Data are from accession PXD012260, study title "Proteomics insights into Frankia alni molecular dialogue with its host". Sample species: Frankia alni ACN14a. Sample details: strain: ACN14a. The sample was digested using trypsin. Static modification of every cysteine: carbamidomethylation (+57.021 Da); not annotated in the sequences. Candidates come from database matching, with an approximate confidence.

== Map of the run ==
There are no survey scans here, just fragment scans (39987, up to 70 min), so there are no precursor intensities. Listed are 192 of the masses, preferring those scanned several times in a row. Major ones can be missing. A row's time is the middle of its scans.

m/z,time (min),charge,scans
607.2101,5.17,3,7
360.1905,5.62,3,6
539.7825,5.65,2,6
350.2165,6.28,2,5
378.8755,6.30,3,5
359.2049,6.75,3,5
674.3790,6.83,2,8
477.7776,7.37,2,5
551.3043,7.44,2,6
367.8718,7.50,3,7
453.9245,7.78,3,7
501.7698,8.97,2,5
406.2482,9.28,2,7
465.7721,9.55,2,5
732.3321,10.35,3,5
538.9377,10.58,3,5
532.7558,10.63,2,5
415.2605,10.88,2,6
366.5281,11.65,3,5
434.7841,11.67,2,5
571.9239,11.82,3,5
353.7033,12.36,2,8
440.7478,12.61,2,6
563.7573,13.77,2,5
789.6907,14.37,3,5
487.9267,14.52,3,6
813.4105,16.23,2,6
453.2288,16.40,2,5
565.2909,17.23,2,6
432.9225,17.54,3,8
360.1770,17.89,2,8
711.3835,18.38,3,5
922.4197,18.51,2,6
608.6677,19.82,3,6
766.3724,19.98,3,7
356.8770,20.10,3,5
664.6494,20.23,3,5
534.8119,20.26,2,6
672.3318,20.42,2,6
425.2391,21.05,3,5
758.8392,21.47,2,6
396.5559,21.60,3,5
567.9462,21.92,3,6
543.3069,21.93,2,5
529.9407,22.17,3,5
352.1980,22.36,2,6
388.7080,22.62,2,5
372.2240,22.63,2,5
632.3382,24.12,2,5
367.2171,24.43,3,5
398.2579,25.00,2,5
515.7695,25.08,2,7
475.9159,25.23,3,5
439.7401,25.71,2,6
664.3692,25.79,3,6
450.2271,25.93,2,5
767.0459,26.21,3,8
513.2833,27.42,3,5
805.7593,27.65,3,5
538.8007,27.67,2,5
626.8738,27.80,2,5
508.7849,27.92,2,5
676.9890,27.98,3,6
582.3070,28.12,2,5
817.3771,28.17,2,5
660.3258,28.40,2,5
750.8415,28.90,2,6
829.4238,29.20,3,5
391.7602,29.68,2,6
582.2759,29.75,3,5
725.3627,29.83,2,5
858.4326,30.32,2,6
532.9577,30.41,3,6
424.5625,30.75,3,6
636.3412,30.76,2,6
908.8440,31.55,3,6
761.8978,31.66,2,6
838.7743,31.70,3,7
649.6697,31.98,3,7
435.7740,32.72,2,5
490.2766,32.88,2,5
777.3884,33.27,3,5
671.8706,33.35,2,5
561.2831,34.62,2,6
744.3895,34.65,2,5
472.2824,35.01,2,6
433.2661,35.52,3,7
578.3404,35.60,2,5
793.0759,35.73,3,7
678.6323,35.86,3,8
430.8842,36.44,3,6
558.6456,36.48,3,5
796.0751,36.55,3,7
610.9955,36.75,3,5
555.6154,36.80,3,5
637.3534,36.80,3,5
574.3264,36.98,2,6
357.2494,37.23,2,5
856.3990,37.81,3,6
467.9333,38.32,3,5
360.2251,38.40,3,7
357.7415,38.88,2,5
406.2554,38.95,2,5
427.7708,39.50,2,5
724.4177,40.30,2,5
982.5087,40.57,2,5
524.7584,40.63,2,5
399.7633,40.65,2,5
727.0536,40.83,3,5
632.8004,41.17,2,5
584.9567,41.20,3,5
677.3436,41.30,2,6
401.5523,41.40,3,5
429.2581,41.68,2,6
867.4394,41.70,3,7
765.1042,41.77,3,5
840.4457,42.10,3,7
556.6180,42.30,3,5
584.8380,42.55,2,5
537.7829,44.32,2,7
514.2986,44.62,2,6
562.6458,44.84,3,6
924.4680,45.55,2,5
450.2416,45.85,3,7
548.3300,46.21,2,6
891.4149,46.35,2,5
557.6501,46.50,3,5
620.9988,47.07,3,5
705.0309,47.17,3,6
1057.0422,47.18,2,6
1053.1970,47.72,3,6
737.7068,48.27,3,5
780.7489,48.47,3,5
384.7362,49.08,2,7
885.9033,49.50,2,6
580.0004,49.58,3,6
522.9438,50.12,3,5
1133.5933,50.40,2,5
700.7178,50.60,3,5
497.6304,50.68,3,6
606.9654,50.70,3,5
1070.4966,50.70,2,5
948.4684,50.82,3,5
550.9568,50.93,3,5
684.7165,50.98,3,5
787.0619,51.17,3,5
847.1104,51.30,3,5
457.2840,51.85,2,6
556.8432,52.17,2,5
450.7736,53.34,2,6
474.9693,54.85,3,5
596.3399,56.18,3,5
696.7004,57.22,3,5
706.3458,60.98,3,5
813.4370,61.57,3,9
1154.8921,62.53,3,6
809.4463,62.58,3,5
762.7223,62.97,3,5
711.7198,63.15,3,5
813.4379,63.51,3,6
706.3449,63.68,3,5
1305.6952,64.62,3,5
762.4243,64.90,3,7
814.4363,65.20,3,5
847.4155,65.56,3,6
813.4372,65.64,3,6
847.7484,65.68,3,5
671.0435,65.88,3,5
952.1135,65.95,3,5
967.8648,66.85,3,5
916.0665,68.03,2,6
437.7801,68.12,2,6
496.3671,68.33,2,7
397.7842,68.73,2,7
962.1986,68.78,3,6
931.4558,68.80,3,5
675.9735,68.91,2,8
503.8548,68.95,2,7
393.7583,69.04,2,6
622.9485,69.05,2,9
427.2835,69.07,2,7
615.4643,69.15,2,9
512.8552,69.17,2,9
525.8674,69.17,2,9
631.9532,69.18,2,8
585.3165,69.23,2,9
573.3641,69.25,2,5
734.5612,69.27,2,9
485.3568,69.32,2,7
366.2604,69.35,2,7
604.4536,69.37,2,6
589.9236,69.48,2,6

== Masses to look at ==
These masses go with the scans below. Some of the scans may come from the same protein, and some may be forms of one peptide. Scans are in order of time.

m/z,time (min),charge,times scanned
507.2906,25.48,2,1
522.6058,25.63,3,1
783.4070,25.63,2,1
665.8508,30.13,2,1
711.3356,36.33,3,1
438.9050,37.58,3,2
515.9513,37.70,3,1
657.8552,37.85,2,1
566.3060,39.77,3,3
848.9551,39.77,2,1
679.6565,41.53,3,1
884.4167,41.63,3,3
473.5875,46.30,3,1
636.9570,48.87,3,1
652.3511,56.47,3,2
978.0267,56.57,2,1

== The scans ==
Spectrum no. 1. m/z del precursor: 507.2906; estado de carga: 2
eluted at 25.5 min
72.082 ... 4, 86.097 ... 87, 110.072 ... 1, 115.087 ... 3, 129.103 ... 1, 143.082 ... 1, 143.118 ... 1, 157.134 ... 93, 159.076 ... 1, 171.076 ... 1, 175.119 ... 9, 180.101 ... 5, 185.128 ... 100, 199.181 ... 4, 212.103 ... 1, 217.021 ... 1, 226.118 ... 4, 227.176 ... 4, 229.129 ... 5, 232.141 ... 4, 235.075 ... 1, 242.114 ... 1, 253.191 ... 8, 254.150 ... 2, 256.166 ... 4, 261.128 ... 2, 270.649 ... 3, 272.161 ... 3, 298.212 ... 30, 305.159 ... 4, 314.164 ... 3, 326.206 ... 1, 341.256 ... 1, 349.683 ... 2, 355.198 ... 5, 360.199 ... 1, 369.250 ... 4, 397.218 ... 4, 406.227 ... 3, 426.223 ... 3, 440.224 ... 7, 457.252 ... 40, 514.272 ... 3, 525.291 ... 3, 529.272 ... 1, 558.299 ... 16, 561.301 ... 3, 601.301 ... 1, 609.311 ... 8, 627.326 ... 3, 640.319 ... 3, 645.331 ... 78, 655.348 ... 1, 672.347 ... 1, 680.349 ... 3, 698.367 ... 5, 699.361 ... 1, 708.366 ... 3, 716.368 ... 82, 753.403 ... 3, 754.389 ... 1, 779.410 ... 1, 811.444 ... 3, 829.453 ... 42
Best hit: ALLASTPQGR (99%)
Fragment matches: 175.119 -> y(1) | 232.141 -> y(2) | 360.199 -> y(3) | 457.252 -> y(4) | 558.299 -> y(5) | 645.331 -> y(6) | 716.368 -> y(7) | 829.453 -> y(8) | 185.128 -> b(2) | 298.212 -> b(3) | 369.250 -> b(4) | 440.224 -> y(4)-NH3 | 270.649 -> y(5)-H2O²⁺ | 627.326 -> y(6)-H2O | 314.164 -> y(6)-H2O²⁺ | 349.683 -> y(7)-H2O²⁺ | 811.444 -> y(8)-H2O | 406.227 -> y(8)-H2O²⁺ | 157.134 -> a(2) | 341.256 -> a(4) | 159.076 -> internal-AS | 199.181 -> internal-LL-CO | 226.118 -> internal-PQ | 227.176 -> internal-LL | 254.150 -> internal-LAS-H2O | 272.161 -> internal-LAS | 86.097 -> immonium L/I

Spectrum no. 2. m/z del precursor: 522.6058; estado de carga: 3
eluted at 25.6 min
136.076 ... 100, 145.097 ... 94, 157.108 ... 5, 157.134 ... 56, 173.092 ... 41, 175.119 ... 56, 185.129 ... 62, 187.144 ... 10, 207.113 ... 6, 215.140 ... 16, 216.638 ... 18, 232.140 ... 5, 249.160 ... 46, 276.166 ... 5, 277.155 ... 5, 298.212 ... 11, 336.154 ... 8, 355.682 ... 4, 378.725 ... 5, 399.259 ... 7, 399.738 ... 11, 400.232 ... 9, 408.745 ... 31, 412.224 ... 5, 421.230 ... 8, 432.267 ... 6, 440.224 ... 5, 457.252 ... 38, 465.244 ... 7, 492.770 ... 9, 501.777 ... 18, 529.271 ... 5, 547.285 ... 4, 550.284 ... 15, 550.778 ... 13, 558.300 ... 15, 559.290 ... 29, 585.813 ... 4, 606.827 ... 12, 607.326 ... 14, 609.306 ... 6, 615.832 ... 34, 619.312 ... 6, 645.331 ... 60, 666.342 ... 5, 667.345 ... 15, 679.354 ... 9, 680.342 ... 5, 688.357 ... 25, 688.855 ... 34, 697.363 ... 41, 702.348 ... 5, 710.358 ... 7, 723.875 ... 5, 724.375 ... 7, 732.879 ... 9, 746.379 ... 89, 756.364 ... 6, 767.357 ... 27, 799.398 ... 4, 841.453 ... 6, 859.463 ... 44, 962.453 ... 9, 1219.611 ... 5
Best hit: TAYIDADLRDTRR (99%)
Fragment matches: 175.119 -> y(1) | 432.267 -> y(3) | 216.638 -> y(3)²⁺ | 408.745 -> y(6)²⁺ | 501.777 -> y(8)²⁺ | 559.290 -> y(9)²⁺ | 615.832 -> y(10)²⁺ | 697.363 -> y(11)²⁺ | 465.244 -> y(11)³⁺ | 732.879 -> y(12)²⁺ | 173.092 -> b(2) | 336.154 -> b(3) | 157.108 -> y(1)-H2O | 399.738 -> y(6)-H2O²⁺ | 400.232 -> y(6)-NH3²⁺ | 457.252 -> y(7)-H2O²⁺ | 492.770 -> y(8)-H2O²⁺ | 550.284 -> y(9)-H2O²⁺ | 550.778 -> y(9)-NH3²⁺ | 606.827 -> y(10)-H2O²⁺ | 607.326 -> y(10)-NH3²⁺ | 688.357 -> y(11)-H2O²⁺ | 688.855 -> y(11)-NH3²⁺ | 723.875 -> y(12)-H2O²⁺ | 724.375 -> y(12)-NH3²⁺ | 145.097 -> a(2) | 249.160 -> internal-YI-CO | 277.155 -> internal-YI | 136.076 -> immonium Y
Further peaks fit a co-eluting peptide: ALLTSTPQGR, 2+, precursor 522.30. Ions: 185.129 -> b(2) | 232.140 -> y(2) | 298.212 -> b(3) | 399.259 -> b(4) | 558.300 -> y(5) | 645.331 -> y(6) | 746.379 -> y(7) | 859.463 -> y(8)

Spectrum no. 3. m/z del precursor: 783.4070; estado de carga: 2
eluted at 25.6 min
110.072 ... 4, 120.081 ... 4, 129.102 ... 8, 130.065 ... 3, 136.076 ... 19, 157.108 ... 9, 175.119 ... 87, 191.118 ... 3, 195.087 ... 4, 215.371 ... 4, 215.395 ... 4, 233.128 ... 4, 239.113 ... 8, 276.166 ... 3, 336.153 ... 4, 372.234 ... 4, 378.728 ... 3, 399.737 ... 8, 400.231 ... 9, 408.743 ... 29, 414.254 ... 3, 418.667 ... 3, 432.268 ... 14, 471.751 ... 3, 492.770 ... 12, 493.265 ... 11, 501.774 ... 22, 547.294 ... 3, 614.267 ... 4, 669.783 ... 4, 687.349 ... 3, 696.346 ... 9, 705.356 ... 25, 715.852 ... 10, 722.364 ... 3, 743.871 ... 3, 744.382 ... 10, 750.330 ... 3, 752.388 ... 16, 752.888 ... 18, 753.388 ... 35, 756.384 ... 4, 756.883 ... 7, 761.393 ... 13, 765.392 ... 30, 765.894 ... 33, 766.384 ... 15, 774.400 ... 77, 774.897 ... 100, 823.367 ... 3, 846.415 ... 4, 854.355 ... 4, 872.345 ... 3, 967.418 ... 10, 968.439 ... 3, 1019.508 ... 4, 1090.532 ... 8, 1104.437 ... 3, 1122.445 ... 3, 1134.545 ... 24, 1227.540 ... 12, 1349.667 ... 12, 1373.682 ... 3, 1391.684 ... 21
The same neutral mass as scan 2, in a different charge state and at about the same time. Recurring here: that scan's b(3), y(1), y(3), y(6)²⁺ and y(8)²⁺.
Best hit: TAYIDADLRDTRR (90%)
Fragment matches: 175.119 -> y(1) | 432.268 -> y(3) | 547.294 -> y(4) | 408.743 -> y(6)²⁺ | 501.774 -> y(8)²⁺ | 336.153 -> b(3) | 750.330 -> b(7) | 1019.508 -> b(9) | 1134.545 -> b(10) | 1391.684 -> b(12) | 696.346 -> b(12)²⁺ | 157.108 -> y(1)-H2O | 414.254 -> y(3)-H2O | 399.737 -> y(6)-H2O²⁺ | 400.231 -> y(6)-NH3²⁺ | 492.770 -> y(8)-H2O²⁺ | 493.265 -> y(8)-NH3²⁺ | 1373.682 -> b(12)-H2O | 687.349 -> b(12)-H2O²⁺ | 774.400 -> precursor-H2O²⁺ | 774.897 -> precursor-NH3²⁺ | 136.076 -> immonium Y

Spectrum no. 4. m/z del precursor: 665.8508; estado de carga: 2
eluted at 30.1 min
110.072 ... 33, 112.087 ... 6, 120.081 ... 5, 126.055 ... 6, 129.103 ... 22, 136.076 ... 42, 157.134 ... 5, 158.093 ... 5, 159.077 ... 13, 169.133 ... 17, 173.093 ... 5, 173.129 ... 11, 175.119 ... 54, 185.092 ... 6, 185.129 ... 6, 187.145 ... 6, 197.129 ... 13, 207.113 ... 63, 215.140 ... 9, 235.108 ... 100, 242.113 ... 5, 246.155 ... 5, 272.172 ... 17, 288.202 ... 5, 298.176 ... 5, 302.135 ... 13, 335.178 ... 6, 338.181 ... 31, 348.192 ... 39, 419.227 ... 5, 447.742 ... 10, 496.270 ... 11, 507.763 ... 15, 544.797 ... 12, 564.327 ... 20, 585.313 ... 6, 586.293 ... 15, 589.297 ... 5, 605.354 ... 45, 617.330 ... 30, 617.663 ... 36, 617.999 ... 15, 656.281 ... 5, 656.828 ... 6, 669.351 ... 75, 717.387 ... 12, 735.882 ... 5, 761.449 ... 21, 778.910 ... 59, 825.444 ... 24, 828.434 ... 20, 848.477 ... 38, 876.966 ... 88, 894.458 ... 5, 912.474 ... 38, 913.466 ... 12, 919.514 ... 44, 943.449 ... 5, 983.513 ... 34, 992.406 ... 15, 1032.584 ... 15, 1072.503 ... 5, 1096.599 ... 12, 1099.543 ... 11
Best hit: AYLASGVPM(+15.99)HLR (99%)
Fragment matches: 175.119 -> y(1) | 288.202 -> y(2) | 669.351 -> y(5) | 825.444 -> y(7) | 912.474 -> y(8) | 983.513 -> y(9) | 1096.599 -> y(10) | 235.108 -> b(2) | 348.192 -> b(3) | 419.227 -> b(4) | 158.093 -> y(1)-NH3 | 605.354 -> y(5)-CH4SO | 848.477 -> y(8)-CH4SO | 894.458 -> y(8)-H2O | 919.514 -> y(9)-CH4SO | 207.113 -> a(2) | 157.134 -> internal-LA-CO | 159.077 -> internal-AS | 169.133 -> internal-VP-CO | 185.129 -> internal-LA | 197.129 -> internal-VP | 110.072 -> immonium H | 112.087 -> immonium R-NH3 | 136.076 -> immonium Y

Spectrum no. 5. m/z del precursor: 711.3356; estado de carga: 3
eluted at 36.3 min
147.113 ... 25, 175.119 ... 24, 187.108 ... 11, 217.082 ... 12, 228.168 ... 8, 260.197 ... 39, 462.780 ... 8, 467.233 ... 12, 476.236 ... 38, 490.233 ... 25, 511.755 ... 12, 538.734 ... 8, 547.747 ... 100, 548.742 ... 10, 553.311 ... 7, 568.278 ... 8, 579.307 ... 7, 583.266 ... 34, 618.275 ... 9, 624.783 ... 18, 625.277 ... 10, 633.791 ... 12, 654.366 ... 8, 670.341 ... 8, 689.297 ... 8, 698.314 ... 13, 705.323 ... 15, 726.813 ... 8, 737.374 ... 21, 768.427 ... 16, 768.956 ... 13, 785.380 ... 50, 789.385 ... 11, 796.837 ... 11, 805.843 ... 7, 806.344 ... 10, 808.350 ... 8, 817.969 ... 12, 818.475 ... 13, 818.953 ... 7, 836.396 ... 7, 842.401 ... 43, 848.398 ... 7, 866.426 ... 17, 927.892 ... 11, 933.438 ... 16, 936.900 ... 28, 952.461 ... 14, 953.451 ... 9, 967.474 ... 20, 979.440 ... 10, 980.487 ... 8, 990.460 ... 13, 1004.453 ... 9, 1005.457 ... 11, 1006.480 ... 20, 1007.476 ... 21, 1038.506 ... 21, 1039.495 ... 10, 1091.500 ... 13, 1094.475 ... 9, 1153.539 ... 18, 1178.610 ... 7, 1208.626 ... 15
Best hit: (+42.01)-TIRQEDGHDATEGTGFDLK (99%)
Fragment matches: 147.113 -> y(1) | 260.197 -> y(2) | 579.307 -> y(5) | 737.374 -> y(7) | 866.426 -> y(8) | 967.474 -> y(9) | 1038.506 -> y(10) | 1153.539 -> y(11) | 785.380 -> b(6) | 842.401 -> b(7) | 490.233 -> b(8)²⁺ | 1094.475 -> b(9) | 547.747 -> b(9)²⁺ | 583.266 -> b(10)²⁺ | 633.791 -> b(11)²⁺ | 698.314 -> b(12)²⁺ | 726.813 -> b(13)²⁺ | 936.900 -> b(17)²⁺ | 538.734 -> b(9)-H2O²⁺ | 624.783 -> b(11)-H2O²⁺ | 625.277 -> b(11)-NH3²⁺ | 689.297 -> b(12)-H2O²⁺ | 927.892 -> b(17)-H2O²⁺ | 705.323 -> precursor-H2O³⁺

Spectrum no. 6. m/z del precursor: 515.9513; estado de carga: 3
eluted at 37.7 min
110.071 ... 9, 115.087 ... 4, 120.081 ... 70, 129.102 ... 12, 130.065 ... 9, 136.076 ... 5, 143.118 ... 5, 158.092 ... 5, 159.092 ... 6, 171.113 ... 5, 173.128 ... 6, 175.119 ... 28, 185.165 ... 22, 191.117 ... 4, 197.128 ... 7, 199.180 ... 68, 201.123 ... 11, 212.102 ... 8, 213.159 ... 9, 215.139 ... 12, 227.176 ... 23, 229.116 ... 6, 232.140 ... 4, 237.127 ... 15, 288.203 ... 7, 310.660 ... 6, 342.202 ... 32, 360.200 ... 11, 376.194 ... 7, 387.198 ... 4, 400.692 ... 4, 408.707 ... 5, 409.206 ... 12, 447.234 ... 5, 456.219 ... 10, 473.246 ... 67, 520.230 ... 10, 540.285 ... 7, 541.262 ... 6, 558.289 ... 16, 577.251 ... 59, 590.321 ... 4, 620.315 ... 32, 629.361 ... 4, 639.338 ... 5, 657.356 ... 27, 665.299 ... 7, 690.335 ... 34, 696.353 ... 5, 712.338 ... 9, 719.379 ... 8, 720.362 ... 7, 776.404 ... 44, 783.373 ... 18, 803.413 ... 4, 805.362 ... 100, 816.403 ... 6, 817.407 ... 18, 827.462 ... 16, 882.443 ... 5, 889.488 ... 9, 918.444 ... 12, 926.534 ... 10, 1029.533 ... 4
Best hit: KTAEQVLGVFPNSR (99%)
Fragment matches: 175.119 -> y(1) | 376.194 -> y(3) | 473.246 -> y(4) | 237.127 -> y(4)²⁺ | 620.315 -> y(5) | 310.660 -> y(5)²⁺ | 719.379 -> y(6) | 776.404 -> y(7) | 889.488 -> y(8) | 558.289 -> b(5) | 657.356 -> b(6) | 827.462 -> b(8) | 926.534 -> b(9) | 158.092 -> y(1)-NH3 | 456.219 -> y(4)-NH3 | 541.262 -> b(5)-NH3 | 629.361 -> a(6) | 120.081 -> immonium F
Further peaks fit a co-eluting peptide: ELFATTVAGDEVHR, 3+, precursor 515.60. Ions: 540.285 -> y(4) | 712.338 -> y(6) | 783.373 -> y(7) | 882.443 -> y(8)

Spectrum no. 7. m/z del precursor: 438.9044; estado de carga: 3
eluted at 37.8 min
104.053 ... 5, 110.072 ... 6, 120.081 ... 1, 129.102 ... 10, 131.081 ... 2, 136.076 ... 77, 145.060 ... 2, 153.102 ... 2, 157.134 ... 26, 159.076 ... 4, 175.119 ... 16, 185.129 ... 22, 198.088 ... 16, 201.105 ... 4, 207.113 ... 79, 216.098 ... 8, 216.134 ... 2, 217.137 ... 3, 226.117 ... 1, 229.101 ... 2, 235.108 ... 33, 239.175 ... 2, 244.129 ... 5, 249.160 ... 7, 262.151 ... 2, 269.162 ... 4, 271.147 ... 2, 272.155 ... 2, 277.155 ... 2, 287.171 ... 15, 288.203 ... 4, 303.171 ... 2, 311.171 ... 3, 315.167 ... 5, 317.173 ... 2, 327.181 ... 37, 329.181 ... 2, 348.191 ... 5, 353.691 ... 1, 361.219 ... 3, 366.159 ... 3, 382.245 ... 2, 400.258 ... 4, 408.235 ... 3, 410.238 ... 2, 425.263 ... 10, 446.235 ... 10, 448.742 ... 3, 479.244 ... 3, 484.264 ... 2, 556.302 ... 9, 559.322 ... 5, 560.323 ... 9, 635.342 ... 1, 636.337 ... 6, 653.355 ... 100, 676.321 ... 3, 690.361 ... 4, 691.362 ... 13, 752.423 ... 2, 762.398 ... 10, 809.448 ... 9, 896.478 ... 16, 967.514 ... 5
Against scan 4, the neutral mass is about 16.00 Da lighter. The peaks in common include that scan's b(2), b(3), y(1) and y(2). Moved by the same mass: scan 4's y(5) to 653.355, y(7) to 809.448, y(8) to 896.478, y(9) to 967.514.
Best hit: AYLASGVPMHLR (99%)
Fragment matches: 175.119 -> y(1) | 288.203 -> y(2) | 425.263 -> y(3) | 556.302 -> y(4) | 653.355 -> y(5) | 327.181 -> y(5)²⁺ | 752.423 -> y(6) | 809.448 -> y(7) | 896.478 -> y(8) | 448.742 -> y(8)²⁺ | 967.514 -> y(9) | 484.264 -> y(9)²⁺ | 235.108 -> b(2) | 348.191 -> b(3) | 408.235 -> y(3)-NH3 | 207.113 -> a(2) | 131.081 -> internal-AS-CO | 145.060 -> internal-SG | 157.134 -> internal-LA-CO | 159.076 -> internal-AS | 185.129 -> internal-LA | 198.088 -> internal-ASG-H2O | 201.105 -> internal-PM-CO | 216.098 -> internal-ASG | 226.117 -> internal-SGV-H2O | 229.101 -> internal-PM | 244.129 -> internal-SGV | 249.160 -> internal-YL-CO | 277.155 -> internal-YL | 315.167 -> internal-ASGV | 329.181 -> internal-LASG | 366.159 -> internal-PMH | 479.244 -> internal-PMHL | 104.053 -> immonium M | 110.072 -> immonium H | 136.076 -> immonium Y

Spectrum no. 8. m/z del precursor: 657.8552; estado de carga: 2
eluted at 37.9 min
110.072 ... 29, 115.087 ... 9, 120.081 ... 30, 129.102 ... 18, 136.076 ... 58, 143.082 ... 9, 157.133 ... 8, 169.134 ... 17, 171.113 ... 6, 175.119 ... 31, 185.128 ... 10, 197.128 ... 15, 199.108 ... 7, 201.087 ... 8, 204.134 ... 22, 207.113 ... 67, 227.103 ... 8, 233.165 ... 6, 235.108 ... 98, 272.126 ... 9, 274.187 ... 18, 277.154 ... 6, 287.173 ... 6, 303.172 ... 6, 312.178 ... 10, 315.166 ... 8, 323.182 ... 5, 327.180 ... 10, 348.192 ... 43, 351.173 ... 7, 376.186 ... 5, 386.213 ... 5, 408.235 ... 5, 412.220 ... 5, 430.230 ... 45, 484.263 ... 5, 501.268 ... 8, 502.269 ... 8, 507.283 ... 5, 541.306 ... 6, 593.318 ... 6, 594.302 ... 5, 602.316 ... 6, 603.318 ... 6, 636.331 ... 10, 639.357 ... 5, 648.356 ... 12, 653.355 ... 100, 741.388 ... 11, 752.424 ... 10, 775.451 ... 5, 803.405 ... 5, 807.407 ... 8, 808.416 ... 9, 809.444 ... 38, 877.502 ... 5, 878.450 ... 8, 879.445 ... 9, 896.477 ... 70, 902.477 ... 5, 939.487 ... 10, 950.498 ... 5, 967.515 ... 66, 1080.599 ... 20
Same neutral mass as scan 7, in a different charge state and at about the same time. Recurring here: that scan's b(3), y(1), y(5), y(6), y(7), y(8), y(9) and y(9)²⁺.
Best hit: AYLASGVPMHLR (99%)
Fragment matches: 175.119 -> y(1) | 653.355 -> y(5) | 752.424 -> y(6) | 809.444 -> y(7) | 896.477 -> y(8) | 967.515 -> y(9) | 484.263 -> y(9)²⁺ | 1080.599 -> y(10) | 235.108 -> b(2) | 348.192 -> b(3) | 408.235 -> y(3)-NH3 | 636.331 -> y(5)-NH3 | 879.445 -> y(8)-NH3 | 741.388 -> b(8)-H2O | 207.113 -> a(2) | 157.133 -> internal-LA-CO | 169.134 -> internal-VP-CO | 185.128 -> internal-LA | 197.128 -> internal-VP | 277.154 -> internal-YL | 315.166 -> internal-ASGV | 110.072 -> immonium H | 136.076 -> immonium Y

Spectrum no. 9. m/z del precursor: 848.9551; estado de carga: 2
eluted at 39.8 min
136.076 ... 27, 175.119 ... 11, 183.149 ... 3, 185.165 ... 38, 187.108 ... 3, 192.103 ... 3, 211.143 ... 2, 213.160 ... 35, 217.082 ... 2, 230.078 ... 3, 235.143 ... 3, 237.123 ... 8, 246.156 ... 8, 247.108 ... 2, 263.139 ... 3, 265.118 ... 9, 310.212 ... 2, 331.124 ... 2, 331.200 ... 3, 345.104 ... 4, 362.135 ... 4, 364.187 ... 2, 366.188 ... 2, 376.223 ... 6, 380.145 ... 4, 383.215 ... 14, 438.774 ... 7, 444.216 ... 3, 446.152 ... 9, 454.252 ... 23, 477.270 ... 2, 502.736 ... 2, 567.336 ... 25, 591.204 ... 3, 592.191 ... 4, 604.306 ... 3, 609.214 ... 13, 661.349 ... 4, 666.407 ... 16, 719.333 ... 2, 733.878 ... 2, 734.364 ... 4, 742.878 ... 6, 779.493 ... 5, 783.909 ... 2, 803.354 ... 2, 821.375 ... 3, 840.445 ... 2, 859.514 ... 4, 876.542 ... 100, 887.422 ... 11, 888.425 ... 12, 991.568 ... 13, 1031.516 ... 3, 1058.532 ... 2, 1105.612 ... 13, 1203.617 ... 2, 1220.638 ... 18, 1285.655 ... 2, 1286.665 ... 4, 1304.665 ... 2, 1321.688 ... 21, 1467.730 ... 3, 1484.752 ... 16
Best hit: IVYTDNDPIVLAHAR (99%)
Fragment matches: 175.119 -> y(1) | 246.156 -> y(2) | 383.215 -> y(3) | 454.252 -> y(4) | 567.336 -> y(5) | 666.407 -> y(6) | 779.493 -> y(7) | 876.542 -> y(8) | 438.774 -> y(8)²⁺ | 991.568 -> y(9) | 1105.612 -> y(10) | 1220.638 -> y(11) | 1321.688 -> y(12) | 661.349 -> y(12)²⁺ | 1484.752 -> y(13) | 742.878 -> y(13)²⁺ | 213.160 -> b(2) | 376.223 -> b(3) | 477.270 -> b(4) | 821.375 -> b(7) | 366.188 -> y(3)-NH3 | 859.514 -> y(8)-NH3 | 1203.617 -> y(11)-NH3 | 1304.665 -> y(12)-NH3 | 1467.730 -> y(13)-NH3 | 733.878 -> y(13)-H2O²⁺ | 734.364 -> y(13)-NH3²⁺ | 803.354 -> b(7)-H2O | 185.165 -> a(2) | 840.445 -> precursor-NH3²⁺ | 183.149 -> internal-PI-CO | 211.143 -> internal-PI | 217.082 -> internal-TD | 230.078 -> internal-DN | 235.143 -> internal-VY-CO | 237.123 -> internal-YT-CO | 247.108 -> internal-YT-H2O | 263.139 -> internal-VY | 265.118 -> internal-YT | 310.212 -> internal-PIV | 331.124 -> internal-TDN | 345.104 -> internal-DND | 362.135 -> internal-YTD-H2O | 364.187 -> internal-VYT | 380.145 -> internal-YTD | 446.152 -> internal-TDND | 136.076 -> immonium Y

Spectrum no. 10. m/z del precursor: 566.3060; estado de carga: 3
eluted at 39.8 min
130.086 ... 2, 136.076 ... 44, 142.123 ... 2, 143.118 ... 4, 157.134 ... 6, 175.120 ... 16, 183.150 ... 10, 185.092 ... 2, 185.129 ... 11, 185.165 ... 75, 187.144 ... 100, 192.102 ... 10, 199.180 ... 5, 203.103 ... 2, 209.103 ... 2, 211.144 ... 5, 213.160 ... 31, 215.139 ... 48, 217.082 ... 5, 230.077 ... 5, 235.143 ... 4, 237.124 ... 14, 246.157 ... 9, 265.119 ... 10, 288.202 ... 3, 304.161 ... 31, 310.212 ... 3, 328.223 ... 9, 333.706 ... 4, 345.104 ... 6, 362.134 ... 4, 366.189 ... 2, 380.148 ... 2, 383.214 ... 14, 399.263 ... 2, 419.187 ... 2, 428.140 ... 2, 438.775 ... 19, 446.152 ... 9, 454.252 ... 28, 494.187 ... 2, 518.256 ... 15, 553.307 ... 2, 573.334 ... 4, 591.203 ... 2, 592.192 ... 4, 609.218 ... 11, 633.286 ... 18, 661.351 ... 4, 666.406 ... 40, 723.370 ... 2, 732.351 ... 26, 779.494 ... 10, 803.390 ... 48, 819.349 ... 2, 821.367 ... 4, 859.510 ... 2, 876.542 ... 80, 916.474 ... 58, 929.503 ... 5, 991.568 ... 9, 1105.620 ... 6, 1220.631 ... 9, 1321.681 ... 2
The same neutral mass as scan 9, at another charge and at about the same time. Recurring here: scan 9's y(7), y(8), y(8)²⁺, y(9), y(10), y(11), y(12) and y(12)²⁺.
Best hit: IVYTDNDPIVLAHAR (99%)
Fragment matches: 175.120 -> y(1) | 246.157 -> y(2) | 383.214 -> y(3) | 454.252 -> y(4) | 666.406 -> y(6) | 333.706 -> y(6)²⁺ | 779.494 -> y(7) | 876.542 -> y(8) | 438.775 -> y(8)²⁺ | 991.568 -> y(9) | 1105.620 -> y(10) | 553.307 -> y(10)²⁺ | 1220.631 -> y(11) | 1321.681 -> y(12) | 661.351 -> y(12)²⁺ | 213.160 -> b(2) | 821.367 -> b(7) | 366.189 -> y(3)-NH3 | 859.510 -> y(8)-NH3 | 185.165 -> a(2) | 157.134 -> internal-LA-CO | 183.150 -> internal-PI-CO | 185.129 -> internal-LA | 209.103 -> internal-AH | 211.144 -> internal-PI | 217.082 -> internal-TD | 230.077 -> internal-DN | 237.124 -> internal-YT-CO | 265.119 -> internal-YT | 310.212 -> internal-PIV | 345.104 -> internal-DND | 362.134 -> internal-YTD-H2O | 380.148 -> internal-YTD | 446.152 -> internal-TDND | 494.187 -> internal-YTDN | 136.076 -> immonium Y

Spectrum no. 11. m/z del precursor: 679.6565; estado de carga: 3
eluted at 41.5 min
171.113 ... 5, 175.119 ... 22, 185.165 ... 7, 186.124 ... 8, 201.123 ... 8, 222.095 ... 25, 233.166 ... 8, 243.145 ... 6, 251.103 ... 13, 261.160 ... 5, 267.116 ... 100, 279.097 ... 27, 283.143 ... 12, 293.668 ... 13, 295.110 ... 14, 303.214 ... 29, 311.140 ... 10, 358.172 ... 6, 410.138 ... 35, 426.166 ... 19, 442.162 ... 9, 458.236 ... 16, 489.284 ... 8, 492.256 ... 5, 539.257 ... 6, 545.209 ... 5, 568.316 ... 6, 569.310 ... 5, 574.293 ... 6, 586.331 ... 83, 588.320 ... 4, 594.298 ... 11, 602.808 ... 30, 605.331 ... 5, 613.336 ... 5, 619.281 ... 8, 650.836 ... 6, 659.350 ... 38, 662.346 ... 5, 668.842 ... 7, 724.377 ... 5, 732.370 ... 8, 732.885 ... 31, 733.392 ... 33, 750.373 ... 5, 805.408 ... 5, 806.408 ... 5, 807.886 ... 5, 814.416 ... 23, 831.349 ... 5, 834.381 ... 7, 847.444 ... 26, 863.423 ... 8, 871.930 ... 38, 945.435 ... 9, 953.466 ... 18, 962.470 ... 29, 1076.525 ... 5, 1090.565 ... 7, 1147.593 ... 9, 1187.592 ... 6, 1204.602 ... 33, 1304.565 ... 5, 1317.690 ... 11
Best hit: MYDYFLGGKDNFPADRK (99%)
Fragment matches: 303.214 -> y(2) | 489.284 -> y(4) | 586.331 -> y(5) | 293.668 -> y(5)²⁺ | 733.392 -> y(6) | 847.444 -> y(7) | 962.470 -> y(8) | 1090.565 -> y(9) | 1147.593 -> y(10) | 574.293 -> y(10)²⁺ | 1204.602 -> y(11) | 602.808 -> y(11)²⁺ | 1317.690 -> y(12) | 659.350 -> y(12)²⁺ | 732.885 -> y(13)²⁺ | 814.416 -> y(14)²⁺ | 871.930 -> y(15)²⁺ | 953.466 -> y(16)²⁺ | 295.110 -> b(2) | 410.138 -> b(3) | 1304.565 -> b(11) | 568.316 -> y(5)-H2O | 569.310 -> y(5)-NH3 | 945.435 -> y(8)-NH3 | 1187.592 -> y(11)-NH3 | 594.298 -> y(11)-NH3²⁺ | 650.836 -> y(12)-NH3²⁺ | 724.377 -> y(13)-NH3²⁺ | 805.408 -> y(14)-H2O²⁺ | 863.423 -> y(15)-NH3²⁺ | 267.116 -> a(2) | 171.113 -> internal-LG | 186.124 -> internal-GK | 233.166 -> internal-FL-CO | 243.145 -> internal-GGK | 251.103 -> internal-YD-CO | 261.160 -> internal-FL | 279.097 -> internal-YD | 283.143 -> internal-YF-CO | 311.140 -> internal-YF | 358.172 -> internal-KDN | 426.166 -> internal-DYF | 442.162 -> internal-YDY

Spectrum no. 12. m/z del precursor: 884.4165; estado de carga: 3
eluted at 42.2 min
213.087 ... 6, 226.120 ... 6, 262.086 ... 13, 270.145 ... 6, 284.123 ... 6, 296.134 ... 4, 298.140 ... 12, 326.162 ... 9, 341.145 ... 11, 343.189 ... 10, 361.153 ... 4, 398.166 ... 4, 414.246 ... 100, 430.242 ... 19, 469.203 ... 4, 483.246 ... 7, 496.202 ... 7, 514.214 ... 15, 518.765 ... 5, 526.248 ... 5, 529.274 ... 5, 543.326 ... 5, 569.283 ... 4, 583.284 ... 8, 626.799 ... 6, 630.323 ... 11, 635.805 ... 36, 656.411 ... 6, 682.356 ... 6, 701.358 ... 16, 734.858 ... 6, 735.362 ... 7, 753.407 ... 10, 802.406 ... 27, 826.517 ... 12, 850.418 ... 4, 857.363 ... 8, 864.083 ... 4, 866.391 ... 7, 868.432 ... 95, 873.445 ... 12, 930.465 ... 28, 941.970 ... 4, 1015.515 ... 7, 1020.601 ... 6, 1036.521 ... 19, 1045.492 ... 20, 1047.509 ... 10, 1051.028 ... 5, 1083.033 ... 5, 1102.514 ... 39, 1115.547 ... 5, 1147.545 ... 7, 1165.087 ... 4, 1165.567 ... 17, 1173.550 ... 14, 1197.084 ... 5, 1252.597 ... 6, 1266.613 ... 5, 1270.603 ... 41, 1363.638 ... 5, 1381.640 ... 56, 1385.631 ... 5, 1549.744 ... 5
Best hit: WRPELADPAETDPAGDGATATDPAAR (99%)
Fragment matches: 414.246 -> y(4) | 529.274 -> y(5) | 630.323 -> y(6) | 701.358 -> y(7) | 802.406 -> y(8) | 873.445 -> y(9) | 930.465 -> y(10) | 1045.492 -> y(11) | 1102.514 -> y(12) | 1173.550 -> y(13) | 1270.603 -> y(14) | 635.805 -> y(14)²⁺ | 1385.631 -> y(15) | 343.189 -> b(2) | 569.283 -> b(4) | 753.407 -> b(6) | 868.432 -> b(7) | 483.246 -> b(8)²⁺ | 1036.521 -> b(9) | 518.765 -> b(9)²⁺ | 1165.567 -> b(10) | 583.284 -> b(10)²⁺ | 1266.613 -> b(11) | 1381.640 -> b(12) | 1252.597 -> y(14)-H2O | 626.799 -> y(14)-H2O²⁺ | 326.162 -> b(2)-NH3 | 850.418 -> b(7)-H2O | 1147.545 -> b(10)-H2O | 1363.638 -> b(12)-H2O | 213.087 -> internal-DP | 226.120 -> internal-PAG | 284.123 -> internal-ADP | 298.140 -> internal-PAE | 341.145 -> internal-DPAG | 398.166 -> internal-PAGDG | 469.203 -> internal-PAGDGA | 514.214 -> internal-PAETD | 526.248 -> internal-PELAD

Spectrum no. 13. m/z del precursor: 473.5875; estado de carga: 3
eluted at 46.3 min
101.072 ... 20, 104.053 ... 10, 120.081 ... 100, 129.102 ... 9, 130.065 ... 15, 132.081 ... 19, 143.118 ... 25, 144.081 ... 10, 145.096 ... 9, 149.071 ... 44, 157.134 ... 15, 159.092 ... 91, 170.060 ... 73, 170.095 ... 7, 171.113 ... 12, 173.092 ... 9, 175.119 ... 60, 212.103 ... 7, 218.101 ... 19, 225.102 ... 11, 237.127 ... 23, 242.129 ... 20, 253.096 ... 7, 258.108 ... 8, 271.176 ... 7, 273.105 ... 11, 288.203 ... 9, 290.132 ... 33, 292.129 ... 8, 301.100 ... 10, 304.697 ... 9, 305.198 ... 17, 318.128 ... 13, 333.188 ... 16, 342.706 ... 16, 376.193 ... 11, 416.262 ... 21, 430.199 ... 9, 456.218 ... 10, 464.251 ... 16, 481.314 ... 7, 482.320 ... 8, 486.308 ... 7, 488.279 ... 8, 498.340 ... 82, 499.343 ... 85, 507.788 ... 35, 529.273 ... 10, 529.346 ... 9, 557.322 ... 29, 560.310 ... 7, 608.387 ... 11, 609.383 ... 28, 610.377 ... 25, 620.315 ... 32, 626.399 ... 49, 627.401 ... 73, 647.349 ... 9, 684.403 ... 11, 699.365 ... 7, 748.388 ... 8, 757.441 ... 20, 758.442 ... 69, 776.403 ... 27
Best hit: TAEQVLGVFPNSR via the M+1 peak (95%)
Fragment matches: 175.119 -> y(1) | 376.193 -> y(3) | 237.127 -> y(4)²⁺ | 620.315 -> y(5) | 776.403 -> y(7) | 173.092 -> b(2) | 699.365 -> b(7) | 456.218 -> y(4)-NH3 | 145.096 -> a(2) | 101.072 -> immonium Q | 120.081 -> immonium F

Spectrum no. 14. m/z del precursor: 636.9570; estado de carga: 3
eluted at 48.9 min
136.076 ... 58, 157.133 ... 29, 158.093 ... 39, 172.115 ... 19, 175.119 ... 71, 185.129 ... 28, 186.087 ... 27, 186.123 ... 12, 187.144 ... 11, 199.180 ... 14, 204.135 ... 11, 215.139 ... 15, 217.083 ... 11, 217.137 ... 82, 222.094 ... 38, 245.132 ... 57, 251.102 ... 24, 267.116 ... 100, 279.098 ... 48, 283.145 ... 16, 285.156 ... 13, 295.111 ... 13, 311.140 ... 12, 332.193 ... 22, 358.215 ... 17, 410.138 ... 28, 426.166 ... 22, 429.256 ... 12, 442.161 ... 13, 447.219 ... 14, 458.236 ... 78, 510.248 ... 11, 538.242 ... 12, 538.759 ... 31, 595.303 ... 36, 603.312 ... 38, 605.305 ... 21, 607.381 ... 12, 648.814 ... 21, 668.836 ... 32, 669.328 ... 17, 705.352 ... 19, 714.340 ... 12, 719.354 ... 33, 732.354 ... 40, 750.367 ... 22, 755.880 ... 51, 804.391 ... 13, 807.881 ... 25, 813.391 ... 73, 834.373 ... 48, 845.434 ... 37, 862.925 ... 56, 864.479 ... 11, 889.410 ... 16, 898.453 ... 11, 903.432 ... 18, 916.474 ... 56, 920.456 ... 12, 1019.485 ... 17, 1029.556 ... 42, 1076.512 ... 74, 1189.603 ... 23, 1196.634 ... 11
Relative to scan 11, this peptide measures about 128.10 Da lighter. The peaks in common include scan 11's b(2) and b(3). Moved by the same mass: that scan's y(2) to 175.119 (y(1) here), y(5) to 458.236 (y(4) here), y(6) to 605.305 (y(5) here), y(7) to 719.354 (y(6) here), y(8) to 834.373 (y(7) here).
Best hit: MYDYFLGGKDNFPADR (99%)
Fragment matches: 175.119 -> y(1) | 458.236 -> y(4) | 605.305 -> y(5) | 719.354 -> y(6) | 834.373 -> y(7) | 1019.485 -> y(9) | 510.248 -> y(9)²⁺ | 1076.512 -> y(10) | 538.759 -> y(10)²⁺ | 1189.603 -> y(11) | 595.303 -> y(11)²⁺ | 668.836 -> y(12)²⁺ | 750.367 -> y(13)²⁺ | 807.881 -> y(14)²⁺ | 889.410 -> y(15)²⁺ | 295.111 -> b(2) | 410.138 -> b(3) | 158.093 -> y(1)-NH3 | 267.116 -> a(2) | 186.123 -> internal-GK | 251.102 -> internal-YD-CO | 279.098 -> internal-YD | 283.145 -> internal-YF-CO | 311.140 -> internal-YF | 426.166 -> internal-DYF | 442.161 -> internal-YDY | 136.076 -> immonium Y

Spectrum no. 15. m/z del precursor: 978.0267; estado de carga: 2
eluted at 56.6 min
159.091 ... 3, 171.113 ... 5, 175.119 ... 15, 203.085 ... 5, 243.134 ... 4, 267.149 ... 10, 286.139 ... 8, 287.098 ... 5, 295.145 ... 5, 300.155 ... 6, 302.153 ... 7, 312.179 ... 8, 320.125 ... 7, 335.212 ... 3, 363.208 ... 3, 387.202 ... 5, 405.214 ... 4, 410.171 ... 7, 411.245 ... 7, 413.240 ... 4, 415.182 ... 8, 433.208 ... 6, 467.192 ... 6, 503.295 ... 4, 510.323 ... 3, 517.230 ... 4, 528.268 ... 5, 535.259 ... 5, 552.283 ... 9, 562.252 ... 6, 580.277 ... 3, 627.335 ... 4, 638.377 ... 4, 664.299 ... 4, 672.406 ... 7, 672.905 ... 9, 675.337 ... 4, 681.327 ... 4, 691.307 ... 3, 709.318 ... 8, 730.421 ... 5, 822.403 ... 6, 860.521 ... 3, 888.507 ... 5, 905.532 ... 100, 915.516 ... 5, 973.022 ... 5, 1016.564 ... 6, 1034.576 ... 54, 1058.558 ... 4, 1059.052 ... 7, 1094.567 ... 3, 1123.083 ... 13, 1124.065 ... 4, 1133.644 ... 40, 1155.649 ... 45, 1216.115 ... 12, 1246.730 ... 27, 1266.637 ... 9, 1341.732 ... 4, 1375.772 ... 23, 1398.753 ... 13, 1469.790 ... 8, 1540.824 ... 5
Best hit: FFDGLELVEPGLQVVHR (99%)
Fragment matches: 175.119 -> y(1) | 312.179 -> y(2) | 411.245 -> y(3) | 638.377 -> y(5) | 905.532 -> y(8) | 1034.576 -> y(9) | 1133.644 -> y(10) | 1246.730 -> y(11) | 1375.772 -> y(12) | 295.145 -> b(2) | 410.171 -> b(3) | 467.192 -> b(4) | 580.277 -> b(5) | 709.318 -> b(6) | 822.403 -> b(7) | 888.507 -> y(8)-NH3 | 1016.564 -> y(9)-H2O | 691.307 -> b(6)-H2O | 267.149 -> a(2) | 552.283 -> a(5) | 681.327 -> a(6) | 171.113 -> internal-GL | 243.134 -> internal-LE | 286.139 -> internal-DGL | 300.155 -> internal-GLE | 320.125 -> internal-FDG | 413.240 -> internal-GLEL | 415.182 -> internal-DGLE | 433.208 -> internal-FDGL

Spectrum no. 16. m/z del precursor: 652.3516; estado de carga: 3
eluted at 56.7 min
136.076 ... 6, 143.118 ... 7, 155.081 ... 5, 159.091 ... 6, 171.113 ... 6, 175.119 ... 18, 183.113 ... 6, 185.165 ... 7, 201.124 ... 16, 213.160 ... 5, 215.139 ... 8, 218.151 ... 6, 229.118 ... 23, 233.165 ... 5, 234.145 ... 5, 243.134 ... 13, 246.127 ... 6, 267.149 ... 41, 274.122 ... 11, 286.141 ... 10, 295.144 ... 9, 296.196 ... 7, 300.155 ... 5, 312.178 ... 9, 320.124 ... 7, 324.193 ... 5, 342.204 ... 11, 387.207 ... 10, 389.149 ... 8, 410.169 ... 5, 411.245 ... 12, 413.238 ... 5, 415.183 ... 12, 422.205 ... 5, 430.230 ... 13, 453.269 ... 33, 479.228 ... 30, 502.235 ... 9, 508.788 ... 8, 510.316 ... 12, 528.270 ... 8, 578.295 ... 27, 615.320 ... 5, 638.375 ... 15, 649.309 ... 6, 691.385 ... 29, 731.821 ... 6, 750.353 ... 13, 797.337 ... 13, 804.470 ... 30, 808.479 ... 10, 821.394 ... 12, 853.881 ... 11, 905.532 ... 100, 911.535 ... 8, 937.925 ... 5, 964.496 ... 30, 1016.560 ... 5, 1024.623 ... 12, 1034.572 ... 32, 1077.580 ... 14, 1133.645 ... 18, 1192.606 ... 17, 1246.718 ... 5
Same neutral mass as scan 15, in a different charge state and at about the same time. The peaks in common include scan 15's y(1), y(2), y(3), y(5), y(8), y(9), y(10) and y(11).
Best hit: FFDGLELVEPGLQVVHR (99%)
Fragment matches: 175.119 -> y(1) | 312.178 -> y(2) | 411.245 -> y(3) | 510.316 -> y(4) | 638.375 -> y(5) | 808.479 -> y(7) | 905.532 -> y(8) | 453.269 -> y(8)²⁺ | 1034.572 -> y(9) | 1133.645 -> y(10) | 1246.718 -> y(11) | 295.144 -> b(2) | 410.169 -> b(3) | 1016.560 -> y(9)-H2O | 508.788 -> y(9)-H2O²⁺ | 267.149 -> a(2) | 286.141 -> internal-DGL | 300.155 -> internal-GLE | 320.124 -> internal-FDG | 324.193 -> internal-ELV-H2O | 342.204 -> internal-ELV | 413.238 -> internal-GLEL | 415.183 -> internal-DGLE

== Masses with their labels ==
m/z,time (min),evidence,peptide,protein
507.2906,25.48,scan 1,ALLASTPQGR,Methyltransferase (Q0RGB6)
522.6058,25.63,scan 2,TAYIDADLRDTRR,Methyltransferase (Q0RGB6)
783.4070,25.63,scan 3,TAYIDADLRDTRR,Methyltransferase (Q0RGB6)
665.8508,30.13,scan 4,AYLASGVPM(+15.99)HLR,Methyltransferase (Q0RGB6)
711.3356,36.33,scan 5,(+42.01)-TIRQEDGHDATEGTGFDLK,Methyltransferase (Q0RGB6)
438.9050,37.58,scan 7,AYLASGVPMHLR,Methyltransferase (Q0RGB6)
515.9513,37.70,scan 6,KTAEQVLGVFPNSR,Methyltransferase (Q0RGB6)
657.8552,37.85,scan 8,AYLASGVPMHLR,Methyltransferase (Q0RGB6)
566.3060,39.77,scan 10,IVYTDNDPIVLAHAR,Methyltransferase (Q0RGB6)
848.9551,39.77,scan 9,IVYTDNDPIVLAHAR,Methyltransferase (Q0RGB6)
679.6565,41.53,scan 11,MYDYFLGGKDNFPADRK,Methyltransferase (Q0RGB6)
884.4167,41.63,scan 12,WRPELADPAETDPAGDGATATDPAAR,Methyltransferase (Q0RGB6)
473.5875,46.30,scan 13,TAEQVLGVFPNSR via the M+1 peak,Methyltransferase (Q0RGB6)
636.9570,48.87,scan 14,MYDYFLGGKDNFPADR,Methyltransferase (Q0RGB6)
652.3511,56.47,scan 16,FFDGLELVEPGLQVVHR,Methyltransferase (Q0RGB6)
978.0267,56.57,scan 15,FFDGLELVEPGLQVVHR,Methyltransferase (Q0RGB6)

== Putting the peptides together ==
- Scans 1, 2, 3, 4, 5, 6, 7, 8, 9, 10, 11, 12, 13, 14, 15 and 16: 11 peptides of Methyltransferase (FRAAL4831, Q0RGB6). These scans cover residues 2-20, 29-58, 110-147, 217-228 and 236-278 of its 302 residues.